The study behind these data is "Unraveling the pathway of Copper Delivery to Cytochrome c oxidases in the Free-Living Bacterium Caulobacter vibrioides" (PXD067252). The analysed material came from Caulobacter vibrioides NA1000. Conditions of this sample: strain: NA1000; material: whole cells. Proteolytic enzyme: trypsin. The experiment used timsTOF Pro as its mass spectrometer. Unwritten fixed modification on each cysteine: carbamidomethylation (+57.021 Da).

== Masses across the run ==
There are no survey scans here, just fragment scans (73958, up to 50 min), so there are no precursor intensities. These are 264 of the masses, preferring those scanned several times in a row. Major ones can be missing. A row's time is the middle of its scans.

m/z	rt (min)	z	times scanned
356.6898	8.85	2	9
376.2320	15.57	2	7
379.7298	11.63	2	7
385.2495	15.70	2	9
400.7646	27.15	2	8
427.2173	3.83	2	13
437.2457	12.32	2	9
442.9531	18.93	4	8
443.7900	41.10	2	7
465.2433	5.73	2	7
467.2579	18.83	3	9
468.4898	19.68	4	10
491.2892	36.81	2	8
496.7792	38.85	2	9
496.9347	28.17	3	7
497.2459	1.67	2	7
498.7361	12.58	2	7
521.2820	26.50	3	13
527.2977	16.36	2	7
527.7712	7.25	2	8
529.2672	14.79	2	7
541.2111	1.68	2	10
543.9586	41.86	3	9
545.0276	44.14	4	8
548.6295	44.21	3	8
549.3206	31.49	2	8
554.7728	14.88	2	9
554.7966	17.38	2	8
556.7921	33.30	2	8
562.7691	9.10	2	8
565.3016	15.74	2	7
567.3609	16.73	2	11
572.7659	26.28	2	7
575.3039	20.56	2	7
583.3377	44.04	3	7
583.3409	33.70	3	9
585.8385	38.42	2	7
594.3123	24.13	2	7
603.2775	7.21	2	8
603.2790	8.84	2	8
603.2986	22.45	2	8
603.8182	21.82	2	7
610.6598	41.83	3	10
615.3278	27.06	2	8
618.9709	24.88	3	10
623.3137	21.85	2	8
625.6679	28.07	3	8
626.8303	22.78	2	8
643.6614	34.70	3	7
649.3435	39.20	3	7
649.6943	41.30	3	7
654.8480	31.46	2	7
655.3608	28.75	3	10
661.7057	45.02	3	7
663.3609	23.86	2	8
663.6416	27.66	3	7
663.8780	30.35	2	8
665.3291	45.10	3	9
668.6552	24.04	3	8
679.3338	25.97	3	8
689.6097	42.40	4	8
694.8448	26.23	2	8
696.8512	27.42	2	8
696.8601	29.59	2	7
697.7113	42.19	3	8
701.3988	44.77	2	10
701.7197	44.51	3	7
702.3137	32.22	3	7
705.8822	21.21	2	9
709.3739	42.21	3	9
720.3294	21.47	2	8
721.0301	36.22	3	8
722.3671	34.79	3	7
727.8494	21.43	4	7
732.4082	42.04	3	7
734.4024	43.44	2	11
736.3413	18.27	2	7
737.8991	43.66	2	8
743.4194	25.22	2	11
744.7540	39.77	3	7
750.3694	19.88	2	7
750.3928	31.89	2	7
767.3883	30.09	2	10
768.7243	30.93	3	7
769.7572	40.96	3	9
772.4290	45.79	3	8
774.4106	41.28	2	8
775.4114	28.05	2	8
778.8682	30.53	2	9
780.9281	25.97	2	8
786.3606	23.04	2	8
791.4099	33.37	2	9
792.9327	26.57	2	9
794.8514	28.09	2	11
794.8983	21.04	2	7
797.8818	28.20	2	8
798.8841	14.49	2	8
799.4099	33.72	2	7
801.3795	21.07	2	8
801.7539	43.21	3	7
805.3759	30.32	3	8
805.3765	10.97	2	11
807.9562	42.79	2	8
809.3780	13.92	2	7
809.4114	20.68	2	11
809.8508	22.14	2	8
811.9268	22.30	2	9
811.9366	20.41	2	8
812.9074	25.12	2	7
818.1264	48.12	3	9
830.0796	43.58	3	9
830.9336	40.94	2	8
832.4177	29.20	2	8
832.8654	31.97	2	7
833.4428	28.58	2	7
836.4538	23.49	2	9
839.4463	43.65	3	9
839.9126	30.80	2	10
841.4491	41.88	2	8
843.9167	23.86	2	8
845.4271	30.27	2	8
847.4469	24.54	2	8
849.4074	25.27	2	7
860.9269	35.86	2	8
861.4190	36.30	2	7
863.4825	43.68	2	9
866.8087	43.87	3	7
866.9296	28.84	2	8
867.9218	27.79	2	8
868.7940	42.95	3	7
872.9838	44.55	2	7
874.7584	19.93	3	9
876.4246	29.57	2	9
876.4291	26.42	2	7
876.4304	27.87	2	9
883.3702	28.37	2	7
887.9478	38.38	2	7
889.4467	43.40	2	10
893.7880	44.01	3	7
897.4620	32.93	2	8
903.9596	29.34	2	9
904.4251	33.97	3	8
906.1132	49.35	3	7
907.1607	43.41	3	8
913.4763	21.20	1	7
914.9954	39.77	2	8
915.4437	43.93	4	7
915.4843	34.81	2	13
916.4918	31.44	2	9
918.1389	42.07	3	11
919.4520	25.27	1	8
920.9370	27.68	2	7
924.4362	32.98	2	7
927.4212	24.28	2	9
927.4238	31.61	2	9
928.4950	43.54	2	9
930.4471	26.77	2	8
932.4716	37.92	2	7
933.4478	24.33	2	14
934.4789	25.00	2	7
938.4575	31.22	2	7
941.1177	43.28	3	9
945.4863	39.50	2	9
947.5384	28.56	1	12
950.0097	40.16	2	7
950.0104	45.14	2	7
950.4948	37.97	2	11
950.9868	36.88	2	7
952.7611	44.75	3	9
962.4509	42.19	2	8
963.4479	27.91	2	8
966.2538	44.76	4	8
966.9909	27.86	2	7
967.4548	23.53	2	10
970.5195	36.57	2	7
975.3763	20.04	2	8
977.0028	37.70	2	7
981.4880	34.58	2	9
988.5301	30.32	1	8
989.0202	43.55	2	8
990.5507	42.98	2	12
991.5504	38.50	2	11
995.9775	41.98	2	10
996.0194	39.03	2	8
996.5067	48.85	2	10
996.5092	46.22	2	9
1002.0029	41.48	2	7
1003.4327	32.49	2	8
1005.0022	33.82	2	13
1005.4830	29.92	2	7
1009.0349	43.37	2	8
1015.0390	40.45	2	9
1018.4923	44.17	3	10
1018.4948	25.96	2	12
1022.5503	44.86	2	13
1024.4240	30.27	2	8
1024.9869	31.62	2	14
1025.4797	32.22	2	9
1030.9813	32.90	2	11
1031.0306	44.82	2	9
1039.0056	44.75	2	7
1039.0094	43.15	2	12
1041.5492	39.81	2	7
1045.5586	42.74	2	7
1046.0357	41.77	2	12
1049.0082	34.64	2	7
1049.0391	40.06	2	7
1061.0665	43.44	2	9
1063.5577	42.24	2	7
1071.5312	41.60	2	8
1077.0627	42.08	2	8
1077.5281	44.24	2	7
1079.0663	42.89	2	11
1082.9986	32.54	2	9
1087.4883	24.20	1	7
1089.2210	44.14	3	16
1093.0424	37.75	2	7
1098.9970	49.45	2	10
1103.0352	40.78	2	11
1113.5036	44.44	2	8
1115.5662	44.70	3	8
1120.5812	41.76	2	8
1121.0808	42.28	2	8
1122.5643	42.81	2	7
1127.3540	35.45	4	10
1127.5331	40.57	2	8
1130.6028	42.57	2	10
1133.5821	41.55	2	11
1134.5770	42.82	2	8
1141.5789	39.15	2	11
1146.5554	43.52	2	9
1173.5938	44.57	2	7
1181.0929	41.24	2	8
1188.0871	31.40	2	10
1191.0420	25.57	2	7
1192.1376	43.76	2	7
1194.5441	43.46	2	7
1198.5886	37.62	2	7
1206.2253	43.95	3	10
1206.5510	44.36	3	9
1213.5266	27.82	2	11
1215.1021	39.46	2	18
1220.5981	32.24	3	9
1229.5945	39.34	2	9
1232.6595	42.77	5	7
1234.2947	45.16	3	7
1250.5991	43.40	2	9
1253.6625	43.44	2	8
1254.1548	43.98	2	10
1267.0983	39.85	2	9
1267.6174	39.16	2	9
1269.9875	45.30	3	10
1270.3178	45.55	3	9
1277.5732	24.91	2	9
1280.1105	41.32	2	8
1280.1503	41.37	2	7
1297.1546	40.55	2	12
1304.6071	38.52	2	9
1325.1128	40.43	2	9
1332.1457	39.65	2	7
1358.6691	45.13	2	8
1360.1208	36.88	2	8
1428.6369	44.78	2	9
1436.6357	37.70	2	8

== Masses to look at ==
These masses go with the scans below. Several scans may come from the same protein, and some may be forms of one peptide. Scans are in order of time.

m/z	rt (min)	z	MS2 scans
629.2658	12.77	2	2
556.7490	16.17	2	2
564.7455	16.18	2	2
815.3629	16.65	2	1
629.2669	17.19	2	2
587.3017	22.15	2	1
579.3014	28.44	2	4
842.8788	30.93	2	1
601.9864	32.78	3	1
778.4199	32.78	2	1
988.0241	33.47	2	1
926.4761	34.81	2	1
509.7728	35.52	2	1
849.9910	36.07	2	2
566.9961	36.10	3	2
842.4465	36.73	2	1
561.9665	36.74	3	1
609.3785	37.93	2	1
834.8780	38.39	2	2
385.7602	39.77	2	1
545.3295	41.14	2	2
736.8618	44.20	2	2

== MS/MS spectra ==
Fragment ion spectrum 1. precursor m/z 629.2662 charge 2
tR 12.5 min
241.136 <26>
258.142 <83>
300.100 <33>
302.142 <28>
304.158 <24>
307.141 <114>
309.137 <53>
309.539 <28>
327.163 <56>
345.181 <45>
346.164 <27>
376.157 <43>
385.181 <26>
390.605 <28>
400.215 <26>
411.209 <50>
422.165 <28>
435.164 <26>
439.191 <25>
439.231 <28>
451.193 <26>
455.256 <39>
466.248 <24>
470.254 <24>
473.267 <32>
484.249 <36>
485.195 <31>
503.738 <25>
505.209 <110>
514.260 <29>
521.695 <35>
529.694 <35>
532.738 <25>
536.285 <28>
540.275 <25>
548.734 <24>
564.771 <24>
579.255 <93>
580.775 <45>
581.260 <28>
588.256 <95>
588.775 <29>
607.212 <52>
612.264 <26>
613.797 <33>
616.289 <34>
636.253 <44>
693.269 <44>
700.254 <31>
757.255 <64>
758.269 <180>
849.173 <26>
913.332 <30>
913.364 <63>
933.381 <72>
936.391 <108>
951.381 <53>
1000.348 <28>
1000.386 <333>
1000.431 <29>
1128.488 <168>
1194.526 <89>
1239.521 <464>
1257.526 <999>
Fragment annotation: b2 258.14, y2 307.14, b3-18 327.16, b3 345.18, y3 422.17, b5-17 484.25, b6-18 540.28, y6-64 693.27, y5 700.25, y6 757.26, y8 913.36, b9-18 933.38, y9-64 936.39, b9 951.38, y9 1000.39, y10 1128.49, precursor 1257.53
Candidate sequences:
1) EKSGVGM(ox)MDCK (about even, 55%)
2) EKSGVGMM(ox)DCK (about even, 45%)
The fragments leave the site open.

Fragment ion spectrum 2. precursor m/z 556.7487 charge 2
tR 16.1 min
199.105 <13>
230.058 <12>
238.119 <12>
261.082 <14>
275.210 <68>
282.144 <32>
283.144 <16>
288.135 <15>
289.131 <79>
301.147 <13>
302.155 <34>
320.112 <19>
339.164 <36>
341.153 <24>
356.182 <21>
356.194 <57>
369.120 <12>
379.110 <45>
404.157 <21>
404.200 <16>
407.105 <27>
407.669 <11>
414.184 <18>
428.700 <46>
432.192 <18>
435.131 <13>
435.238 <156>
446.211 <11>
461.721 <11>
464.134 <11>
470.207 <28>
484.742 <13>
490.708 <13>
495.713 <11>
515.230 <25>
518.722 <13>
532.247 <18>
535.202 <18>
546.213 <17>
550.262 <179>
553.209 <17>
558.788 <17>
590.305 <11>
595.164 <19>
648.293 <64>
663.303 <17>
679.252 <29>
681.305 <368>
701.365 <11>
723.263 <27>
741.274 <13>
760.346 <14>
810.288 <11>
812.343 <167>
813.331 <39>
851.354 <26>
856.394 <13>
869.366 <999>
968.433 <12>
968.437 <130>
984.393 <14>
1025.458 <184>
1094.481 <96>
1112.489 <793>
Fragment annotation: y2 275.21, b4-18 283.14, internal VGM 288.14, internal CK 289.13, b4 301.15, internal GMM 320.11, y5^2+ 341.15, internal DCK 404.16, internal MDC 407.11, b5-18 414.18, b5 432.19, y3 435.24, y4-18 532.25, internal MDCK 535.20, y4 550.26, y5-18 663.30, y5 681.31, y6 812.34, y7-18 851.35, y7 869.37, y8 968.44, y9 1025.46, precursor 1112.49
Candidate sequences:
1) SGVGMMDCKK (almost certain, 99%)

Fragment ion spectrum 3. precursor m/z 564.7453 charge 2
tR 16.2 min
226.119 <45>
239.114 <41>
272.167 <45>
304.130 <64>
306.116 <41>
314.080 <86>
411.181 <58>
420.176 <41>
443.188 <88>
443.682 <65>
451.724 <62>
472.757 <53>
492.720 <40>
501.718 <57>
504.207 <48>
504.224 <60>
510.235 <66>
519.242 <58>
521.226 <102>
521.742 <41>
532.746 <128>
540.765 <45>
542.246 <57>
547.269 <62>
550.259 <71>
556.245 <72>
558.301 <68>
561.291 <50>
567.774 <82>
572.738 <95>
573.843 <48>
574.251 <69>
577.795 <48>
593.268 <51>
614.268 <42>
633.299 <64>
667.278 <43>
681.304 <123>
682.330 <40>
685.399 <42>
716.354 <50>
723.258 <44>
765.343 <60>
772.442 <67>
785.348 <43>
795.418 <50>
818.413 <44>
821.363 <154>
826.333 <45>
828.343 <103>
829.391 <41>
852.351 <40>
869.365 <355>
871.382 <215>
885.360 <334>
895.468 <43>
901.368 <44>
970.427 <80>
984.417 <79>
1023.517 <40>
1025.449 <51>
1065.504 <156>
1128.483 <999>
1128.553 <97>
Relative to scan 2, the neutral mass is about 15.99 Da heavier. The peaks in common include that scan's y4 and y5. Moved by the same mass: that scan's y6 to 828.34, y7 to 885.36, y8 to 984.42.
Fragment annotation: b3-18 226.12, y7^2+ 443.19, y8^2+ 492.72, y9^2+ 521.23, precursor-64^2+ 532.75, y4 550.26, y5 681.30, y7-64 821.36, y6 828.34, y7 885.36, y8 984.42, precursor 1128.48
Candidate sequences:
1) SGVGM(ox)MDCKK (highly likely, 95%)

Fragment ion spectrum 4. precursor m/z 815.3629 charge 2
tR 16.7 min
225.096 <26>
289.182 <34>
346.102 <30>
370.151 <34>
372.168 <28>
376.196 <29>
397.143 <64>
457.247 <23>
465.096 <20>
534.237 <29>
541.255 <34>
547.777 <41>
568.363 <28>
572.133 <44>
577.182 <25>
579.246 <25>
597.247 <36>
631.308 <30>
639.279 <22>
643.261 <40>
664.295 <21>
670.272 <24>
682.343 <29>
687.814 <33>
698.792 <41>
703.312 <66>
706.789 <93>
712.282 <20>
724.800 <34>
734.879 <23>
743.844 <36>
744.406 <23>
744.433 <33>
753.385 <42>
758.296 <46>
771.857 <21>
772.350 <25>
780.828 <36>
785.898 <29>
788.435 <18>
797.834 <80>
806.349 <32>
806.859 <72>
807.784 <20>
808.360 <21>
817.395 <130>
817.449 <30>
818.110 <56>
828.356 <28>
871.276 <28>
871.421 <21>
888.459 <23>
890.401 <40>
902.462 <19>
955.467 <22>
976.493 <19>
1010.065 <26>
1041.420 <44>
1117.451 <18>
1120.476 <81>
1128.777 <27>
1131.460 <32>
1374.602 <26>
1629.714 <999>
Fragment annotation: none
Candidate sequences: unidentified

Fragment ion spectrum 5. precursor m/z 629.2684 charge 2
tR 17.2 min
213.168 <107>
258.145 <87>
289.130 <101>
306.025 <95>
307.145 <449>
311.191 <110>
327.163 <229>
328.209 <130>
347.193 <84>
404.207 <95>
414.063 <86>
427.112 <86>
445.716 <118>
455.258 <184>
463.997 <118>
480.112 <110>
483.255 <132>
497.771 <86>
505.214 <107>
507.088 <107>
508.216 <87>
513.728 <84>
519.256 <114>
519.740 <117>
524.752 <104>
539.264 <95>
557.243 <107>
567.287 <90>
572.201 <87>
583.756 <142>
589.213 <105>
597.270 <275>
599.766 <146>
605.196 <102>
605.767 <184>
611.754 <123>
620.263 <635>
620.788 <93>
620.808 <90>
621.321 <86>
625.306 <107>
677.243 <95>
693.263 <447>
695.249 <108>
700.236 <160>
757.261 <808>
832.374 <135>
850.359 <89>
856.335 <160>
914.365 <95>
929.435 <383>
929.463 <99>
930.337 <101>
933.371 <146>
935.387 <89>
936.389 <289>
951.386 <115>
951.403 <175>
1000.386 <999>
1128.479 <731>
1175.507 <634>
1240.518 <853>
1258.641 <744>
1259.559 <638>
Fragment annotation: b2 258.15, y2-18 289.13, y2 307.15, b3-18 327.16, b5-18 483.26, precursor-64^2+ 597.27, precursor-18^2+ 620.26, y6-64 693.26, y5 700.24, y6 757.26, y7 856.34, b9-18 933.37, y9-64 936.39, b9 951.39, y9 1000.39, y10 1128.48
Candidate sequences:
1) EKSGVGMM(ox)DCK (about even, 55%)
2) EKSGVGM(ox)MDCK (about even, 45%)
The fragments leave the site open.

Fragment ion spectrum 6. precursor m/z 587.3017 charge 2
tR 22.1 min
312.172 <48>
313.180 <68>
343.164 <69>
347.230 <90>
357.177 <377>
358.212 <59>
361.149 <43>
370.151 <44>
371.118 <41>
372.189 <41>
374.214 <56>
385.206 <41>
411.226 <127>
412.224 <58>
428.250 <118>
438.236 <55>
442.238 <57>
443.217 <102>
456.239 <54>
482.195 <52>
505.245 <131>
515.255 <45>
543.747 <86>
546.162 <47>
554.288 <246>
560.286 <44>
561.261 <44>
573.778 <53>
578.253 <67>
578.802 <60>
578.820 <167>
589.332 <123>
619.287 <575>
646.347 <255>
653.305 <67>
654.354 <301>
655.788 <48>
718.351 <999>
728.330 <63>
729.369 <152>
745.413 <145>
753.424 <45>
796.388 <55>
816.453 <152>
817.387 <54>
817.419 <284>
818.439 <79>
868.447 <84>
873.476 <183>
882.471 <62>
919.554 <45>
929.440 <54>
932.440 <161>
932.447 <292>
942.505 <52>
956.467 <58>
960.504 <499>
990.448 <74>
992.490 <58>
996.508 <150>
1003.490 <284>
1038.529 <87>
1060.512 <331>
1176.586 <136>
Fragment annotation: internal GADV 343.16, b4 357.18, y3 358.21, internal ADVV 385.21, a5 428.25, b5-18 438.24, b5 456.24, y4 505.25, y5 619.29, y6-64 654.35, y6 718.35, y7-64 753.42, y7 817.42, y8-64 868.45, y8 932.45, y10-64 996.51, y9 1003.49, y10 1060.51
Candidate sequences:
1) LGADVVNM(ox)NPK (almost certain, 99%)

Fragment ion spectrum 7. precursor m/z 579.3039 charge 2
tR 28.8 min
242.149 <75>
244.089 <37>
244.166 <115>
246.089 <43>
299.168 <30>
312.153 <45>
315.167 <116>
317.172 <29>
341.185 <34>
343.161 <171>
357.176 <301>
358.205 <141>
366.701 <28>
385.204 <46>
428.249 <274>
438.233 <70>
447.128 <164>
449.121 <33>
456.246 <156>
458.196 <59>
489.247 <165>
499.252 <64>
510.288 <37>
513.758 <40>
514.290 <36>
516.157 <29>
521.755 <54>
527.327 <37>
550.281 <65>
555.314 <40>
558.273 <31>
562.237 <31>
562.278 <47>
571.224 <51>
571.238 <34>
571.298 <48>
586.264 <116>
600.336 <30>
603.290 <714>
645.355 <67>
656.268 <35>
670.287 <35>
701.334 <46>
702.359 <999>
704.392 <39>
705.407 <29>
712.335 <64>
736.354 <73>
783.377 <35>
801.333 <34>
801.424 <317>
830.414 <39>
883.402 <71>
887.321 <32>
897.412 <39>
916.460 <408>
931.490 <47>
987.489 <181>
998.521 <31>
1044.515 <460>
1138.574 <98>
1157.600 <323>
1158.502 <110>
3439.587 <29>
Relative to scan 6, this peptide measures about 16.00 Da lighter. Shared peaks include scan 6's b4, b5 and y3. Shifted by that mass: that scan's y4 to 489.25, y5 to 603.29, y6 to 702.36, y7 to 801.42, y8 to 916.46.
Fragment annotation: b3 242.15, y2 244.17, internal NM 246.09, y3-17 341.19, internal GADV 343.16, b4 357.18, y3 358.21, a5 428.25, b5-18 438.23, b5 456.25, y4 489.25, y10-18^2+ 513.76, b6 555.31, y5-17 586.26, y5 603.29, y6 702.36, b8-17 783.38, y7 801.42, b9-17 897.41, y8 916.46, y9 987.49, y10 1044.52, precursor 1157.60
Candidate sequences:
1) LGADVVNMNPK (almost certain, 99%)

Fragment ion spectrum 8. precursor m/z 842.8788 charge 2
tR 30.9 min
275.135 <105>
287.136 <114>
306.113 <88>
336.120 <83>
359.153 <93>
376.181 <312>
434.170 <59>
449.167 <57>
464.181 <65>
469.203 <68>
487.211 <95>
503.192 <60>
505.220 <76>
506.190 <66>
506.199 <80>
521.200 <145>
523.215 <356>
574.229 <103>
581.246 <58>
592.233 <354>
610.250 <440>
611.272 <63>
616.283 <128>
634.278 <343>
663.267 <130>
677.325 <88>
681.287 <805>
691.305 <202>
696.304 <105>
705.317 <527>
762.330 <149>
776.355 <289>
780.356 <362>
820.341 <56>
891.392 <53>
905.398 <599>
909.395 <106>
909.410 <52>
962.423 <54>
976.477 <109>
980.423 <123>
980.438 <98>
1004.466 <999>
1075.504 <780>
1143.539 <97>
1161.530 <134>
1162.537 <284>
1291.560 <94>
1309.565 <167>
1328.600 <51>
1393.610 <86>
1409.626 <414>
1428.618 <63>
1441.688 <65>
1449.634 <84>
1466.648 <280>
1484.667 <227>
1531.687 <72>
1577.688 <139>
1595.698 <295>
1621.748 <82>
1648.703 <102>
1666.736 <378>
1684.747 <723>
Fragment annotation: y3 275.14, internal TGQ 287.14, internal ASM(ox) 306.11, internal SM(ox)T 336.12, y4-17 359.15, y4 376.18, internal M(ox)TGQ 434.17, internal DDFA 449.17, b4-18 469.20, b4 487.21, y5-17 506.19, y5 523.22, y6-18 592.23, y6 610.25, b5 634.28, y7-18 663.27, a6 677.33, y7 681.29, b6 705.32, b7 776.36, y8 780.36, y9-18 891.39, b8 905.40, y9 909.40, y10-18 962.42, a9 976.48, y10 980.44, b9 1004.47, b10 1075.50, b11 1162.54, b12-18 1291.56, b12 1309.57, b13-17 1393.61, b14-18 1449.63, b15-18 1577.69, b15 1595.70, precursor 1684.75
Candidate sequences:
1) KQDDFAAEVASM(ox)TGQA (almost certain, 99%)

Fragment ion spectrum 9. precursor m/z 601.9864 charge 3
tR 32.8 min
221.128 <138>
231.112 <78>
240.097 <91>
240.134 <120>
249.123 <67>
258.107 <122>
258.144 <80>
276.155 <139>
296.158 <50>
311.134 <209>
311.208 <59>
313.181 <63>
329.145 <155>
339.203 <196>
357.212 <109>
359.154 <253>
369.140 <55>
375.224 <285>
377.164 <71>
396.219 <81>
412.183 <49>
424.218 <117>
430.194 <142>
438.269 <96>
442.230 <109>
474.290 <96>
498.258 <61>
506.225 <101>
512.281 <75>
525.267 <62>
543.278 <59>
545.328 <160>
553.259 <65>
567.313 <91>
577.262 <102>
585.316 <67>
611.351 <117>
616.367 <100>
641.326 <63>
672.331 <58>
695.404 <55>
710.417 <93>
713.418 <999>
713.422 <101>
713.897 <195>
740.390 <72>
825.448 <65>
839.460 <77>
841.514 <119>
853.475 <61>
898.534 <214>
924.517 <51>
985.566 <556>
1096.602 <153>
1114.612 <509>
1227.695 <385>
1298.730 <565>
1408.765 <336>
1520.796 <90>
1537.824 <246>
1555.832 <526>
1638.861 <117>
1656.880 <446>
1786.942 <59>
Fragment annotation: a2 221.13, b2-18 231.11, internal EQ-18 240.10, internal PAA 240.13, b2 249.12, internal EQ 258.11, y2-18 258.14, y2 276.16, internal EQA-18 311.13, internal EQA 329.15, internal PAAV 339.20, y7^2+ 357.21, internal TEQ 359.15, y3 375.22, internal TEQA 430.19, internal PAAVV 438.27, internal EQAL 442.23, y4 474.29, b4 506.23, y5 545.33, internal PAAVVE 567.31, b5 577.26, y6 616.37, b6-18 672.33, y7-18 695.40, y7 713.42, y14^2+ 713.90, y8 841.51, y9 898.53, y10 985.57, y11-18 1096.60, y11 1114.61, y12 1227.70, y13 1298.73, y15-18 1537.82, y15 1555.83, y16-18 1638.86, y16 1656.88
Candidate sequences:
1) FTEQALESGKPAAVVEK (almost certain, 99%)

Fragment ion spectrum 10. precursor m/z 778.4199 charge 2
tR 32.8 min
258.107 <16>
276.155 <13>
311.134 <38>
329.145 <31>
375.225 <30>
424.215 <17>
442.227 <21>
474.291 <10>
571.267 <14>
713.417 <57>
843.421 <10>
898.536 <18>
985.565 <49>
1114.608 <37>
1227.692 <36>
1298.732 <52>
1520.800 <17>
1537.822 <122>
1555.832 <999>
Against scan 9, the neutral mass is about 248.11 Da lighter. Shared peaks include scan 9's y3, y4, y7, y9, y10, y11, y12 and y13. Moved by the same mass: that scan's b4 to 258.11 (b2 here), b5 to 329.15 (b3 here).
Fragment annotation: b2 258.11, y2 276.16, b3-18 311.13, b3 329.15, y3 375.23, b4-18 424.22, b4 442.23, y4 474.29, b5 571.27, y7 713.42, b8 843.42, y9 898.54, y10 985.57, y11 1114.61, y12 1227.69, y13 1298.73, precursor 1555.83
Candidate sequences:
1) EQALESGKPAAVVEK (almost certain, 99%)

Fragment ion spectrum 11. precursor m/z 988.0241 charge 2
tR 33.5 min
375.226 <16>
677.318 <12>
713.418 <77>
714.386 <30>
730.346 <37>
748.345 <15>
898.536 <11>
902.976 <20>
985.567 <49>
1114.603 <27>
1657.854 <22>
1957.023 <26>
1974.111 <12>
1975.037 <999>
Compared with scan 9, the neutral mass is about 171.10 Da heavier. The peaks in common include scan 9's y3, y7, y9, y10 and y11. Shifted by that mass: that scan's b4 to 677.32 (b6 here), b5 to 748.35 (b7 here).
Fragment annotation: y3 375.23, b6 677.32, y7 713.42, y14^2+ 714.39, b7-18 730.35, b7 748.35, y9 898.54, y17^2+ 902.98, y10 985.57, y11 1114.60, y16 1657.85, precursor 1975.04
Candidate sequences:
1) AVFTEQ(deam)ALESGKPAAVVEK (almost certain, 98%)

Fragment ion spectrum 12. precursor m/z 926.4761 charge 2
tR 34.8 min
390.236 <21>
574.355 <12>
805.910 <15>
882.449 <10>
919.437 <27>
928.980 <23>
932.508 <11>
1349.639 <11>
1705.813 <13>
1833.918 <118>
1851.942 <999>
Fragment annotation: y4 390.24, y6 574.36, y18^2+ 805.91, b15 1349.64, b19 1705.81, precursor 1851.94
Candidate sequences:
1) QIAGAALGTDGSVDAITAAK with a sodium ion in place of a proton (+21.982 Da) (unlocalised) (about even, 40%)
2) something else (about even, 60%)

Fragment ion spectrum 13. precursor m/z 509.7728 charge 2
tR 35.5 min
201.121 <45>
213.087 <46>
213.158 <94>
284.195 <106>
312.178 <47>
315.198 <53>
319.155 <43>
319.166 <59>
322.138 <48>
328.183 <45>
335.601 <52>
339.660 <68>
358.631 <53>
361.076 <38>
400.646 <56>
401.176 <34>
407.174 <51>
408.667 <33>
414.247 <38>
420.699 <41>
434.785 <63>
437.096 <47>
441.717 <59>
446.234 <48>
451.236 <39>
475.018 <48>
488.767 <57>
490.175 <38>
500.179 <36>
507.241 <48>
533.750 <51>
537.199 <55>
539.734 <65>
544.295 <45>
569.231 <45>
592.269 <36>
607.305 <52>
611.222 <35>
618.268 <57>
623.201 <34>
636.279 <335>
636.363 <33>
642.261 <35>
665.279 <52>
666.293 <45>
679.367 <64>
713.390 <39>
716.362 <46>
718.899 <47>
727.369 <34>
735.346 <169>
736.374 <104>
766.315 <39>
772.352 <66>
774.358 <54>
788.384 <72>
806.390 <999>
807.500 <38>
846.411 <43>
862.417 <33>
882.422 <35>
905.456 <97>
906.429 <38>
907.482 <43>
Fragment annotation: b2 213.16, b3 284.20, y3 319.17, y5 507.24, y6-18 618.27, y6 636.28, y7 735.35, y8-18 788.38, y8 806.39, y9 905.46
Candidate sequences:
1) LVAVESTGDK (almost certain, 99%)

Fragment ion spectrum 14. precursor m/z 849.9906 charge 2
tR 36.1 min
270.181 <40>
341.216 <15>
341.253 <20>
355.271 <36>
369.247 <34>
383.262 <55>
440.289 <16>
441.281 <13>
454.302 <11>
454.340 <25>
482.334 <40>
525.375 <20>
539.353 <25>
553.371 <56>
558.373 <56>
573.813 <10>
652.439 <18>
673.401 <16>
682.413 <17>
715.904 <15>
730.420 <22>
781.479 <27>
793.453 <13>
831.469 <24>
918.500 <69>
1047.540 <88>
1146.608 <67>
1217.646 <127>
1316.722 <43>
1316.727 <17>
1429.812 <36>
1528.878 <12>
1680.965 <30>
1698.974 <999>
Fragment annotation: b3 270.18, a4 355.27, internal GVLV 369.25, b4 383.26, a5 454.34, b5 482.33, a6 525.38, b6 553.37, y5 558.37, y11^2+ 573.81, b7 652.44, y6 673.40, y7 730.42, b8 781.48, y16^2+ 793.45, y8 831.47, y9 918.50, y10 1047.54, y11 1146.61, y12 1217.65, y13 1316.72, y14 1429.81, y15 1528.88, precursor 1698.97
Candidate sequences:
1) IGVLVAVESTGDKAALR (almost certain, 99%)

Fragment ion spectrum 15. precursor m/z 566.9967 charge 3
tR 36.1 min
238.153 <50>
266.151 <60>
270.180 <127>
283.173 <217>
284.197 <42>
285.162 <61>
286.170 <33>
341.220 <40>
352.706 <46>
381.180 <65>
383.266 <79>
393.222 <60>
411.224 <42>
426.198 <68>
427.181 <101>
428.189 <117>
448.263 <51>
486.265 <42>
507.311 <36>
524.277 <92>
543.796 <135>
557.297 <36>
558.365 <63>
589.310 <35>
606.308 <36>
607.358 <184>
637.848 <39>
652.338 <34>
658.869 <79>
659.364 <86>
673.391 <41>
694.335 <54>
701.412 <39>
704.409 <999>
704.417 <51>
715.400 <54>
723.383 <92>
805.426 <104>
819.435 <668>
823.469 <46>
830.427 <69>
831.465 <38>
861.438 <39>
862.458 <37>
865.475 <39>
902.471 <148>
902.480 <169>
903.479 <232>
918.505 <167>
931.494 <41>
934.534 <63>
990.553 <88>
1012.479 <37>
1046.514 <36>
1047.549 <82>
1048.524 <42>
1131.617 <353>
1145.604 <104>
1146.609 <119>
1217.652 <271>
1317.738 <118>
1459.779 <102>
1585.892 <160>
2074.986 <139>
Same neutral mass as scan 14, at another charge and at about the same time. The peaks in common include scan 14's b4, y5, y6, y8, y9, y10, y11 and y12.
Fragment annotation: b3 270.18, b4 383.27, y10^2+ 524.28, y5 558.37, y13^2+ 658.87, y6 673.39, y14^2+ 715.40, y8 831.47, y9 918.51, y10 1047.55, y11 1146.61, y12 1217.65, y16 1585.89
Candidate sequences:
1) IGVLVAVESTGDKAALR (almost certain, 99%)

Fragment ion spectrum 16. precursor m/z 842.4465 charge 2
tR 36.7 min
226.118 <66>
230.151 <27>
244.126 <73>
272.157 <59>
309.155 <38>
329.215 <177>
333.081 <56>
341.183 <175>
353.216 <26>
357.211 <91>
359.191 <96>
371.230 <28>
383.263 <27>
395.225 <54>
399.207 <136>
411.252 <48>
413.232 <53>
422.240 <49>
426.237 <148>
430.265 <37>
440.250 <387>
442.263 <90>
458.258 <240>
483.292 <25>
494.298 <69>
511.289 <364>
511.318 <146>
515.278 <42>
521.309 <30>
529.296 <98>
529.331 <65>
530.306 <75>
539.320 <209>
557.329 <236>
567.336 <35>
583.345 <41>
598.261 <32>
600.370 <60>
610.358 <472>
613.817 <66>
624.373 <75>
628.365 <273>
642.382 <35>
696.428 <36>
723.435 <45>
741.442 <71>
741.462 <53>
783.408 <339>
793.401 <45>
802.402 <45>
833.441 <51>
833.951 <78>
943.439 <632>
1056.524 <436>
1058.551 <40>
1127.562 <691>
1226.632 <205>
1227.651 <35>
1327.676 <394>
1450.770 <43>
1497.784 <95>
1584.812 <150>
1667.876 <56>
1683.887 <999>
Fragment annotation: b3-18 226.12, b3 244.13, a4 329.22, b4 357.21, internal SGLT 359.19, internal GLTV 371.23, y3 399.21, a5 430.27, b5-18 440.25, b5 458.26, a6 529.33, b6-18 539.32, b6 557.33, a7 600.37, b7-18 610.36, y11^2+ 613.82, b7 628.37, b8-18 723.44, b8 741.44, y7 783.41, precursor-18^2+ 833.44, y8 943.44, y9 1056.52, y10 1127.56, y11 1226.63, y12 1327.68, y14 1497.78, y15 1584.81, precursor 1683.89
Candidate sequences:
1) VSGLTVAICGDVLHSR (almost certain, 99%)

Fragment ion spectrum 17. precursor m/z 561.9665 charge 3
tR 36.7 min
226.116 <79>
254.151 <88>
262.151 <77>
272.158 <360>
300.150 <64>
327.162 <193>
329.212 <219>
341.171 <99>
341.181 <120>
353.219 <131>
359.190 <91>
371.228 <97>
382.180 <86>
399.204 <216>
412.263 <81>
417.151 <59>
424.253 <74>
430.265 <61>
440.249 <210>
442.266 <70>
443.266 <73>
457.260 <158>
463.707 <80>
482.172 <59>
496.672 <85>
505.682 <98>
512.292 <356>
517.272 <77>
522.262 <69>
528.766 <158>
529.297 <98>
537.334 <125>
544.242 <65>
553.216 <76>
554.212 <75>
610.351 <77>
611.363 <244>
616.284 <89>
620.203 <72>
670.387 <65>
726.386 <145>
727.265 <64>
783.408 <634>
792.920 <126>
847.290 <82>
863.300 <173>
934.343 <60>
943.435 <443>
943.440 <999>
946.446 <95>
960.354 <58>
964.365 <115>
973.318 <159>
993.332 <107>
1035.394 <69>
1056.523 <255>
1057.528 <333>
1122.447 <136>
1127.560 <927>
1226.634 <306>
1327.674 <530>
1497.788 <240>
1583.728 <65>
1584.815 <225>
The same neutral mass as scan 16, at another charge and at about the same time. Recurring here: that scan's y7, y8, y9, y10, y11, y12, y14 and y15.
Fragment annotation: b3-18 226.12, internal GLT-18 254.15, y2 262.15, internal GLT 272.16, internal SGLT 359.19, internal GLTV 371.23, y3-17 382.18, y3 399.20, b5-18 440.25, y8-17^2+ 463.71, y4 512.29, y9^2+ 528.77, b7-18 610.35, y5 611.36, y6 726.39, y7 783.41, y15^2+ 792.92, y8 943.44, y9 1056.52, y9 iso1 1057.53, y10 1127.56, y11 1226.63, y12 1327.67, y14 1497.79, y15 1584.82
Candidate sequences:
1) VSGLTVAICGDVLHSR (almost certain, 99%)

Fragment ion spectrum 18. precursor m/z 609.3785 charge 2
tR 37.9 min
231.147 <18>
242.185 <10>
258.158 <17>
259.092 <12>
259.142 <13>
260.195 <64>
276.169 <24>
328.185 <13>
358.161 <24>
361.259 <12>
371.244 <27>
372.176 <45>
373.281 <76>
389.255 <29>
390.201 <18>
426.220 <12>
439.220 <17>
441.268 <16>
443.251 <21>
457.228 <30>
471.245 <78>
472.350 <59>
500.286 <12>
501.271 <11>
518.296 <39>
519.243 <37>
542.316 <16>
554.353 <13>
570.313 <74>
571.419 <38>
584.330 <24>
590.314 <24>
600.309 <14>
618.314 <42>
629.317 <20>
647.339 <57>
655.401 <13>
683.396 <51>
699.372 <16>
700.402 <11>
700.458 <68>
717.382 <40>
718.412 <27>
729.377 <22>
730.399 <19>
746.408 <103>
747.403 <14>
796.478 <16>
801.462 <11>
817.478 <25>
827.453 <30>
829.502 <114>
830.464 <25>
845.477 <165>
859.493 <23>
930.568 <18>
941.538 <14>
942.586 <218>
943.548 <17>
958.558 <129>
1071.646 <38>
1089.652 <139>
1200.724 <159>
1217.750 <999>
Fragment annotation: y2-18 242.19, b2-18 258.16, internal EE 259.09, b2-17 259.14, y2 260.20, b2 276.17, internal EVV 328.19, internal EEV 358.16, a3 361.26, b3-18 371.24, internal LEE 372.18, y3 373.28, b3 389.26, internal FLE 390.20, internal EVVL 441.27, internal EEVV 457.23, internal LEEV 471.25, y4 472.35, b4-18 500.29, b4-17 501.27, b4 518.30, internal FLEE 519.24, y5 571.42, b5 647.34, y6 700.46, a6 718.41, b6-17 729.38, b6 746.41, a7 817.48, y7 829.50, b7 845.48, a8 930.57, b8-17 941.54, y8 942.59, b8 958.56, b9 1071.65, y9 1089.65, precursor 1217.75
Candidate sequences:
1) KFLEEVVLLK (almost certain, 99%)

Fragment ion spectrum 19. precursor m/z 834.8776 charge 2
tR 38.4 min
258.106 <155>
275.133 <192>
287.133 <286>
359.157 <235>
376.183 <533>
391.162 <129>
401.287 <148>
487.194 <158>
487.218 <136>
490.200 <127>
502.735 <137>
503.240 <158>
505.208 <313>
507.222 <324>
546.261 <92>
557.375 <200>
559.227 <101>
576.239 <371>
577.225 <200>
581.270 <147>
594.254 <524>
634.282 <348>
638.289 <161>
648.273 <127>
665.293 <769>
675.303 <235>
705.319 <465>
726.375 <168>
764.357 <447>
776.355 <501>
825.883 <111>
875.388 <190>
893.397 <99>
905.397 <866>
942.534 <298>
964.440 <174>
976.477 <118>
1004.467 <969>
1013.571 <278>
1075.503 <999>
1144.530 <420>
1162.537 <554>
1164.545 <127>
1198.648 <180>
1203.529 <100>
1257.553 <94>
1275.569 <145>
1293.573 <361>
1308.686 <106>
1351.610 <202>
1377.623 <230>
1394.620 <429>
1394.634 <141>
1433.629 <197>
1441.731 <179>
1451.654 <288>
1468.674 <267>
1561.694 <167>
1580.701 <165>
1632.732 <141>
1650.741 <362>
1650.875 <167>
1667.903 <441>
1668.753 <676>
Against scan 8, the neutral mass is about 16.00 Da lighter. Recurring here: that scan's b6, b7, b8, b9, b10, b11, y3 and y4. Moved by the same mass: that scan's b12 to 1293.57, y5 to 507.22, y6 to 594.25, y7 to 665.29, y8 to 764.36.
Fragment annotation: y3-17 258.11, y3 275.13, internal TGQ 287.13, y4-17 359.16, y4 376.18, internal ASMT 391.16, b4 487.22, y5-17 490.20, b9^2+ 502.74, b9^2+ iso1 503.24, y5 507.22, y6-18 576.24, y6-17 577.23, y6 594.25, b5 634.28, b12-18^2+ 638.29, y7-17 648.27, y7 665.29, b6 705.32, y8 764.36, b7 776.36, precursor-18^2+ 825.88, y9-18 875.39, y9 893.40, b8 905.40, y10 964.44, a9 976.48, b9 1004.47, b10 1075.50, b11-18 1144.53, b11 1162.54, y12-18 1164.55, b12-18 1275.57, b12 1293.57, b13 1394.62, b14-18 1433.63, b14 1451.65, b15-18 1561.69, precursor 1668.75
Candidate sequences:
1) KQDDFAAEVASMTGQA (almost certain, 99%)
Further peaks fit a co-eluting peptide: LLDQGQAGDNVGVLLR, charge 2, m/z 834.46; its peaks: y3 401.29, y5 557.38, b7 726.38, y9 942.53, y10 1013.57, y12 1198.65, y14 1441.73

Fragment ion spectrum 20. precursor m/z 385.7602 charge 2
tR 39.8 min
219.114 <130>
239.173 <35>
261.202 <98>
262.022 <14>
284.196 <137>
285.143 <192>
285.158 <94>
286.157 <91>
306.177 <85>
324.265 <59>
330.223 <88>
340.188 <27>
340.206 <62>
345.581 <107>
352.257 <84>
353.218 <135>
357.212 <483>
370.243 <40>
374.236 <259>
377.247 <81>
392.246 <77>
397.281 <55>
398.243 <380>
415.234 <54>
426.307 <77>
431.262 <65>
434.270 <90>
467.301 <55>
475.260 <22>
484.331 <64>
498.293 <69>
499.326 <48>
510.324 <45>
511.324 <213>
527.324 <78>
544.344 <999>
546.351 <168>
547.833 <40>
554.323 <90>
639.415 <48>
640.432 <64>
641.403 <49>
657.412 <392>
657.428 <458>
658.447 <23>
Fragment annotation: none
Candidate sequences: no reliable match

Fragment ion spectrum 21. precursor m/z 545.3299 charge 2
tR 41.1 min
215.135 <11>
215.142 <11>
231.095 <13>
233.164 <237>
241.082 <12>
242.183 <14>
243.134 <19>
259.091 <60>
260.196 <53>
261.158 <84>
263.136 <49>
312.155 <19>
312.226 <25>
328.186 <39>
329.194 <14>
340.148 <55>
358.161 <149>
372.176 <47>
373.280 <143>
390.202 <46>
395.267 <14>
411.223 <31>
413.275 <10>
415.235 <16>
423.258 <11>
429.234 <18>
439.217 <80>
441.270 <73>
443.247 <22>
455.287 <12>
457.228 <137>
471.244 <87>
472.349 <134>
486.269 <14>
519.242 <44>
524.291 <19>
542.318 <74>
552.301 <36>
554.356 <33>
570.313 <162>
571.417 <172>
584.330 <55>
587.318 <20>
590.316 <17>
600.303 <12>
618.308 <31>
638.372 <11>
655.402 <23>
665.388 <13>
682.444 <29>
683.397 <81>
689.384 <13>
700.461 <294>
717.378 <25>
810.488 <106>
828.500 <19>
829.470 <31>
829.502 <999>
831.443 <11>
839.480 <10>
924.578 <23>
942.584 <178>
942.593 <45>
Relative to scan 18, this peptide measures about 128.10 Da lighter. Recurring here: scan 18's y2, y3, y4, y5, y6, y7 and y8. Shifted by that mass: that scan's b3 to 261.16 (b2 here), b4 to 390.20 (b3 here), b5 to 519.24 (b4 here), b6 to 618.31 (b5 here), b7 to 717.38 (b6 here).
Fragment annotation: internal EE-28 231.10, a2 233.16, internal EE-18 241.08, y2-18 242.18, internal LE 243.13, internal EE 259.09, y2 260.20, b2 261.16, internal VVL 312.23, internal EVV 328.19, internal EEV-18 340.15, internal EEV 358.16, internal LEE 372.18, y3 373.28, b3 390.20, internal EVVL 441.27, internal EEVV 457.23, internal LEEV 471.24, y4 472.35, b4 519.24, y5 571.42, a5 590.32, b5-18 600.30, b5 618.31, y6-18 682.44, a6 689.38, y6 700.46, b6 717.38, y7 829.50, y8-18 924.58, y8 942.58
Candidate sequences:
1) FLEEVVLLK (almost certain, 99%)

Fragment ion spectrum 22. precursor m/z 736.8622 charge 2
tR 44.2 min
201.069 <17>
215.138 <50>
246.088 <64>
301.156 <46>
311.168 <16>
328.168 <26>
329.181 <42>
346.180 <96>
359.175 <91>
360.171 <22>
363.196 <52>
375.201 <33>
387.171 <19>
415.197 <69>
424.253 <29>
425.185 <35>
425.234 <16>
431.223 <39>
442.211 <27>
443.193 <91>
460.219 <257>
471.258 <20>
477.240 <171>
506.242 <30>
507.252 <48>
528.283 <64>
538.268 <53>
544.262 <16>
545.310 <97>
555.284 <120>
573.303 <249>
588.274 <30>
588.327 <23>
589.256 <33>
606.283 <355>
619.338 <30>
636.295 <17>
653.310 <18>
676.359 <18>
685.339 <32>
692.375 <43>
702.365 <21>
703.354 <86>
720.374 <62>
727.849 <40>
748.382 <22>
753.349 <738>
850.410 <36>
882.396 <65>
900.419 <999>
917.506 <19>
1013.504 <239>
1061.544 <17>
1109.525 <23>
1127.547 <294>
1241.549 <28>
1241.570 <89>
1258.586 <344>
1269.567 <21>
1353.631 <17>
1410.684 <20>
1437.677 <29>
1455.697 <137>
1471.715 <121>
Fragment annotation: b2 215.14, internal MN 246.09, b3-18 328.17, b3 346.18, internal LMN 359.18, y3 363.20, internal NLF 375.20, b4-18 442.21, b4-17 443.19, b4 460.22, y4 477.24, internal MNLF 506.24, y8^2+ 507.25, a5 545.31, b5 573.30, y5-18 588.27, y5-17 589.26, y5 606.28, a6 692.38, b6-18 702.37, b6-17 703.35, b6 720.37, precursor-18^2+ 727.85, y6 753.35, b7-17 850.41, y7 900.42, y8 1013.50, y9-18 1109.53, y9 1127.55, y10-17 1241.57, y10 1258.59
Candidate sequences:
1) TLMNLFFENSTR (almost certain, 99%)

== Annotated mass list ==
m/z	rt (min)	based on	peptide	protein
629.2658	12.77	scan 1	EKSGVGM(ox)MDCK (site uncertain)	tsf
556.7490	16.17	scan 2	SGVGMMDCKK	tsf
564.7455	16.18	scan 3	SGVGM(ox)MDCKK	tsf
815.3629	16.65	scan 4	unknown	-
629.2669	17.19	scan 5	EKSGVGMM(ox)DCK (site uncertain)	tsf
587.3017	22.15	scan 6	LGADVVNM(ox)NPK	pyrB
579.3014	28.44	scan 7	LGADVVNMNPK	pyrB
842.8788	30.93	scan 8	KQDDFAAEVASM(ox)TGQA	tsf
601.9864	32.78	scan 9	FTEQALESGKPAAVVEK	tsf
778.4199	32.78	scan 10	EQALESGKPAAVVEK	tsf
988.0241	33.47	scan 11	AVFTEQ(deam)ALESGKPAAVVEK	tsf
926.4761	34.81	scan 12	QIAGAALGTDGSVDAITAAK, carrying a sodium ion in place of a proton (+21.982 Da) at an undetermined site (only a guess)	tsf, if the peptide is right
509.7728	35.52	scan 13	LVAVESTGDK	tsf
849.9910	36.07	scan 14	IGVLVAVESTGDKAALR	tsf
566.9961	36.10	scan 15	IGVLVAVESTGDKAALR	tsf
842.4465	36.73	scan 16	VSGLTVAICGDVLHSR	pyrB
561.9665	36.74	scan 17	VSGLTVAICGDVLHSR	pyrB
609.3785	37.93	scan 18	KFLEEVVLLK	tsf
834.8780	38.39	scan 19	KQDDFAAEVASMTGQA	tsf
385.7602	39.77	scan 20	unknown	-
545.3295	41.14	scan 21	FLEEVVLLK	tsf
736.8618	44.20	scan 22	TLMNLFFENSTR	pyrB

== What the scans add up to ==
- Scans 1, 2, 3, 5, 8, 9, 10, 11, 13, 14, 15, 18, 19 and 21: 10 peptides of Elongation factor Ts (tsf, B8GWS2). These scans cover residues 14-25, 170-186, 219-237, 245-254 and 297-312 of its 312 residues. Scan 12 may belong here too.
- Scans 6, 7, 16, 17 and 22: 3 peptides of Aspartate carbamoyltransferase catalytic subunit (pyrB, Q9A5K4). These scans cover residues 67-78, 90-100 and 174-189 of its 332 residues.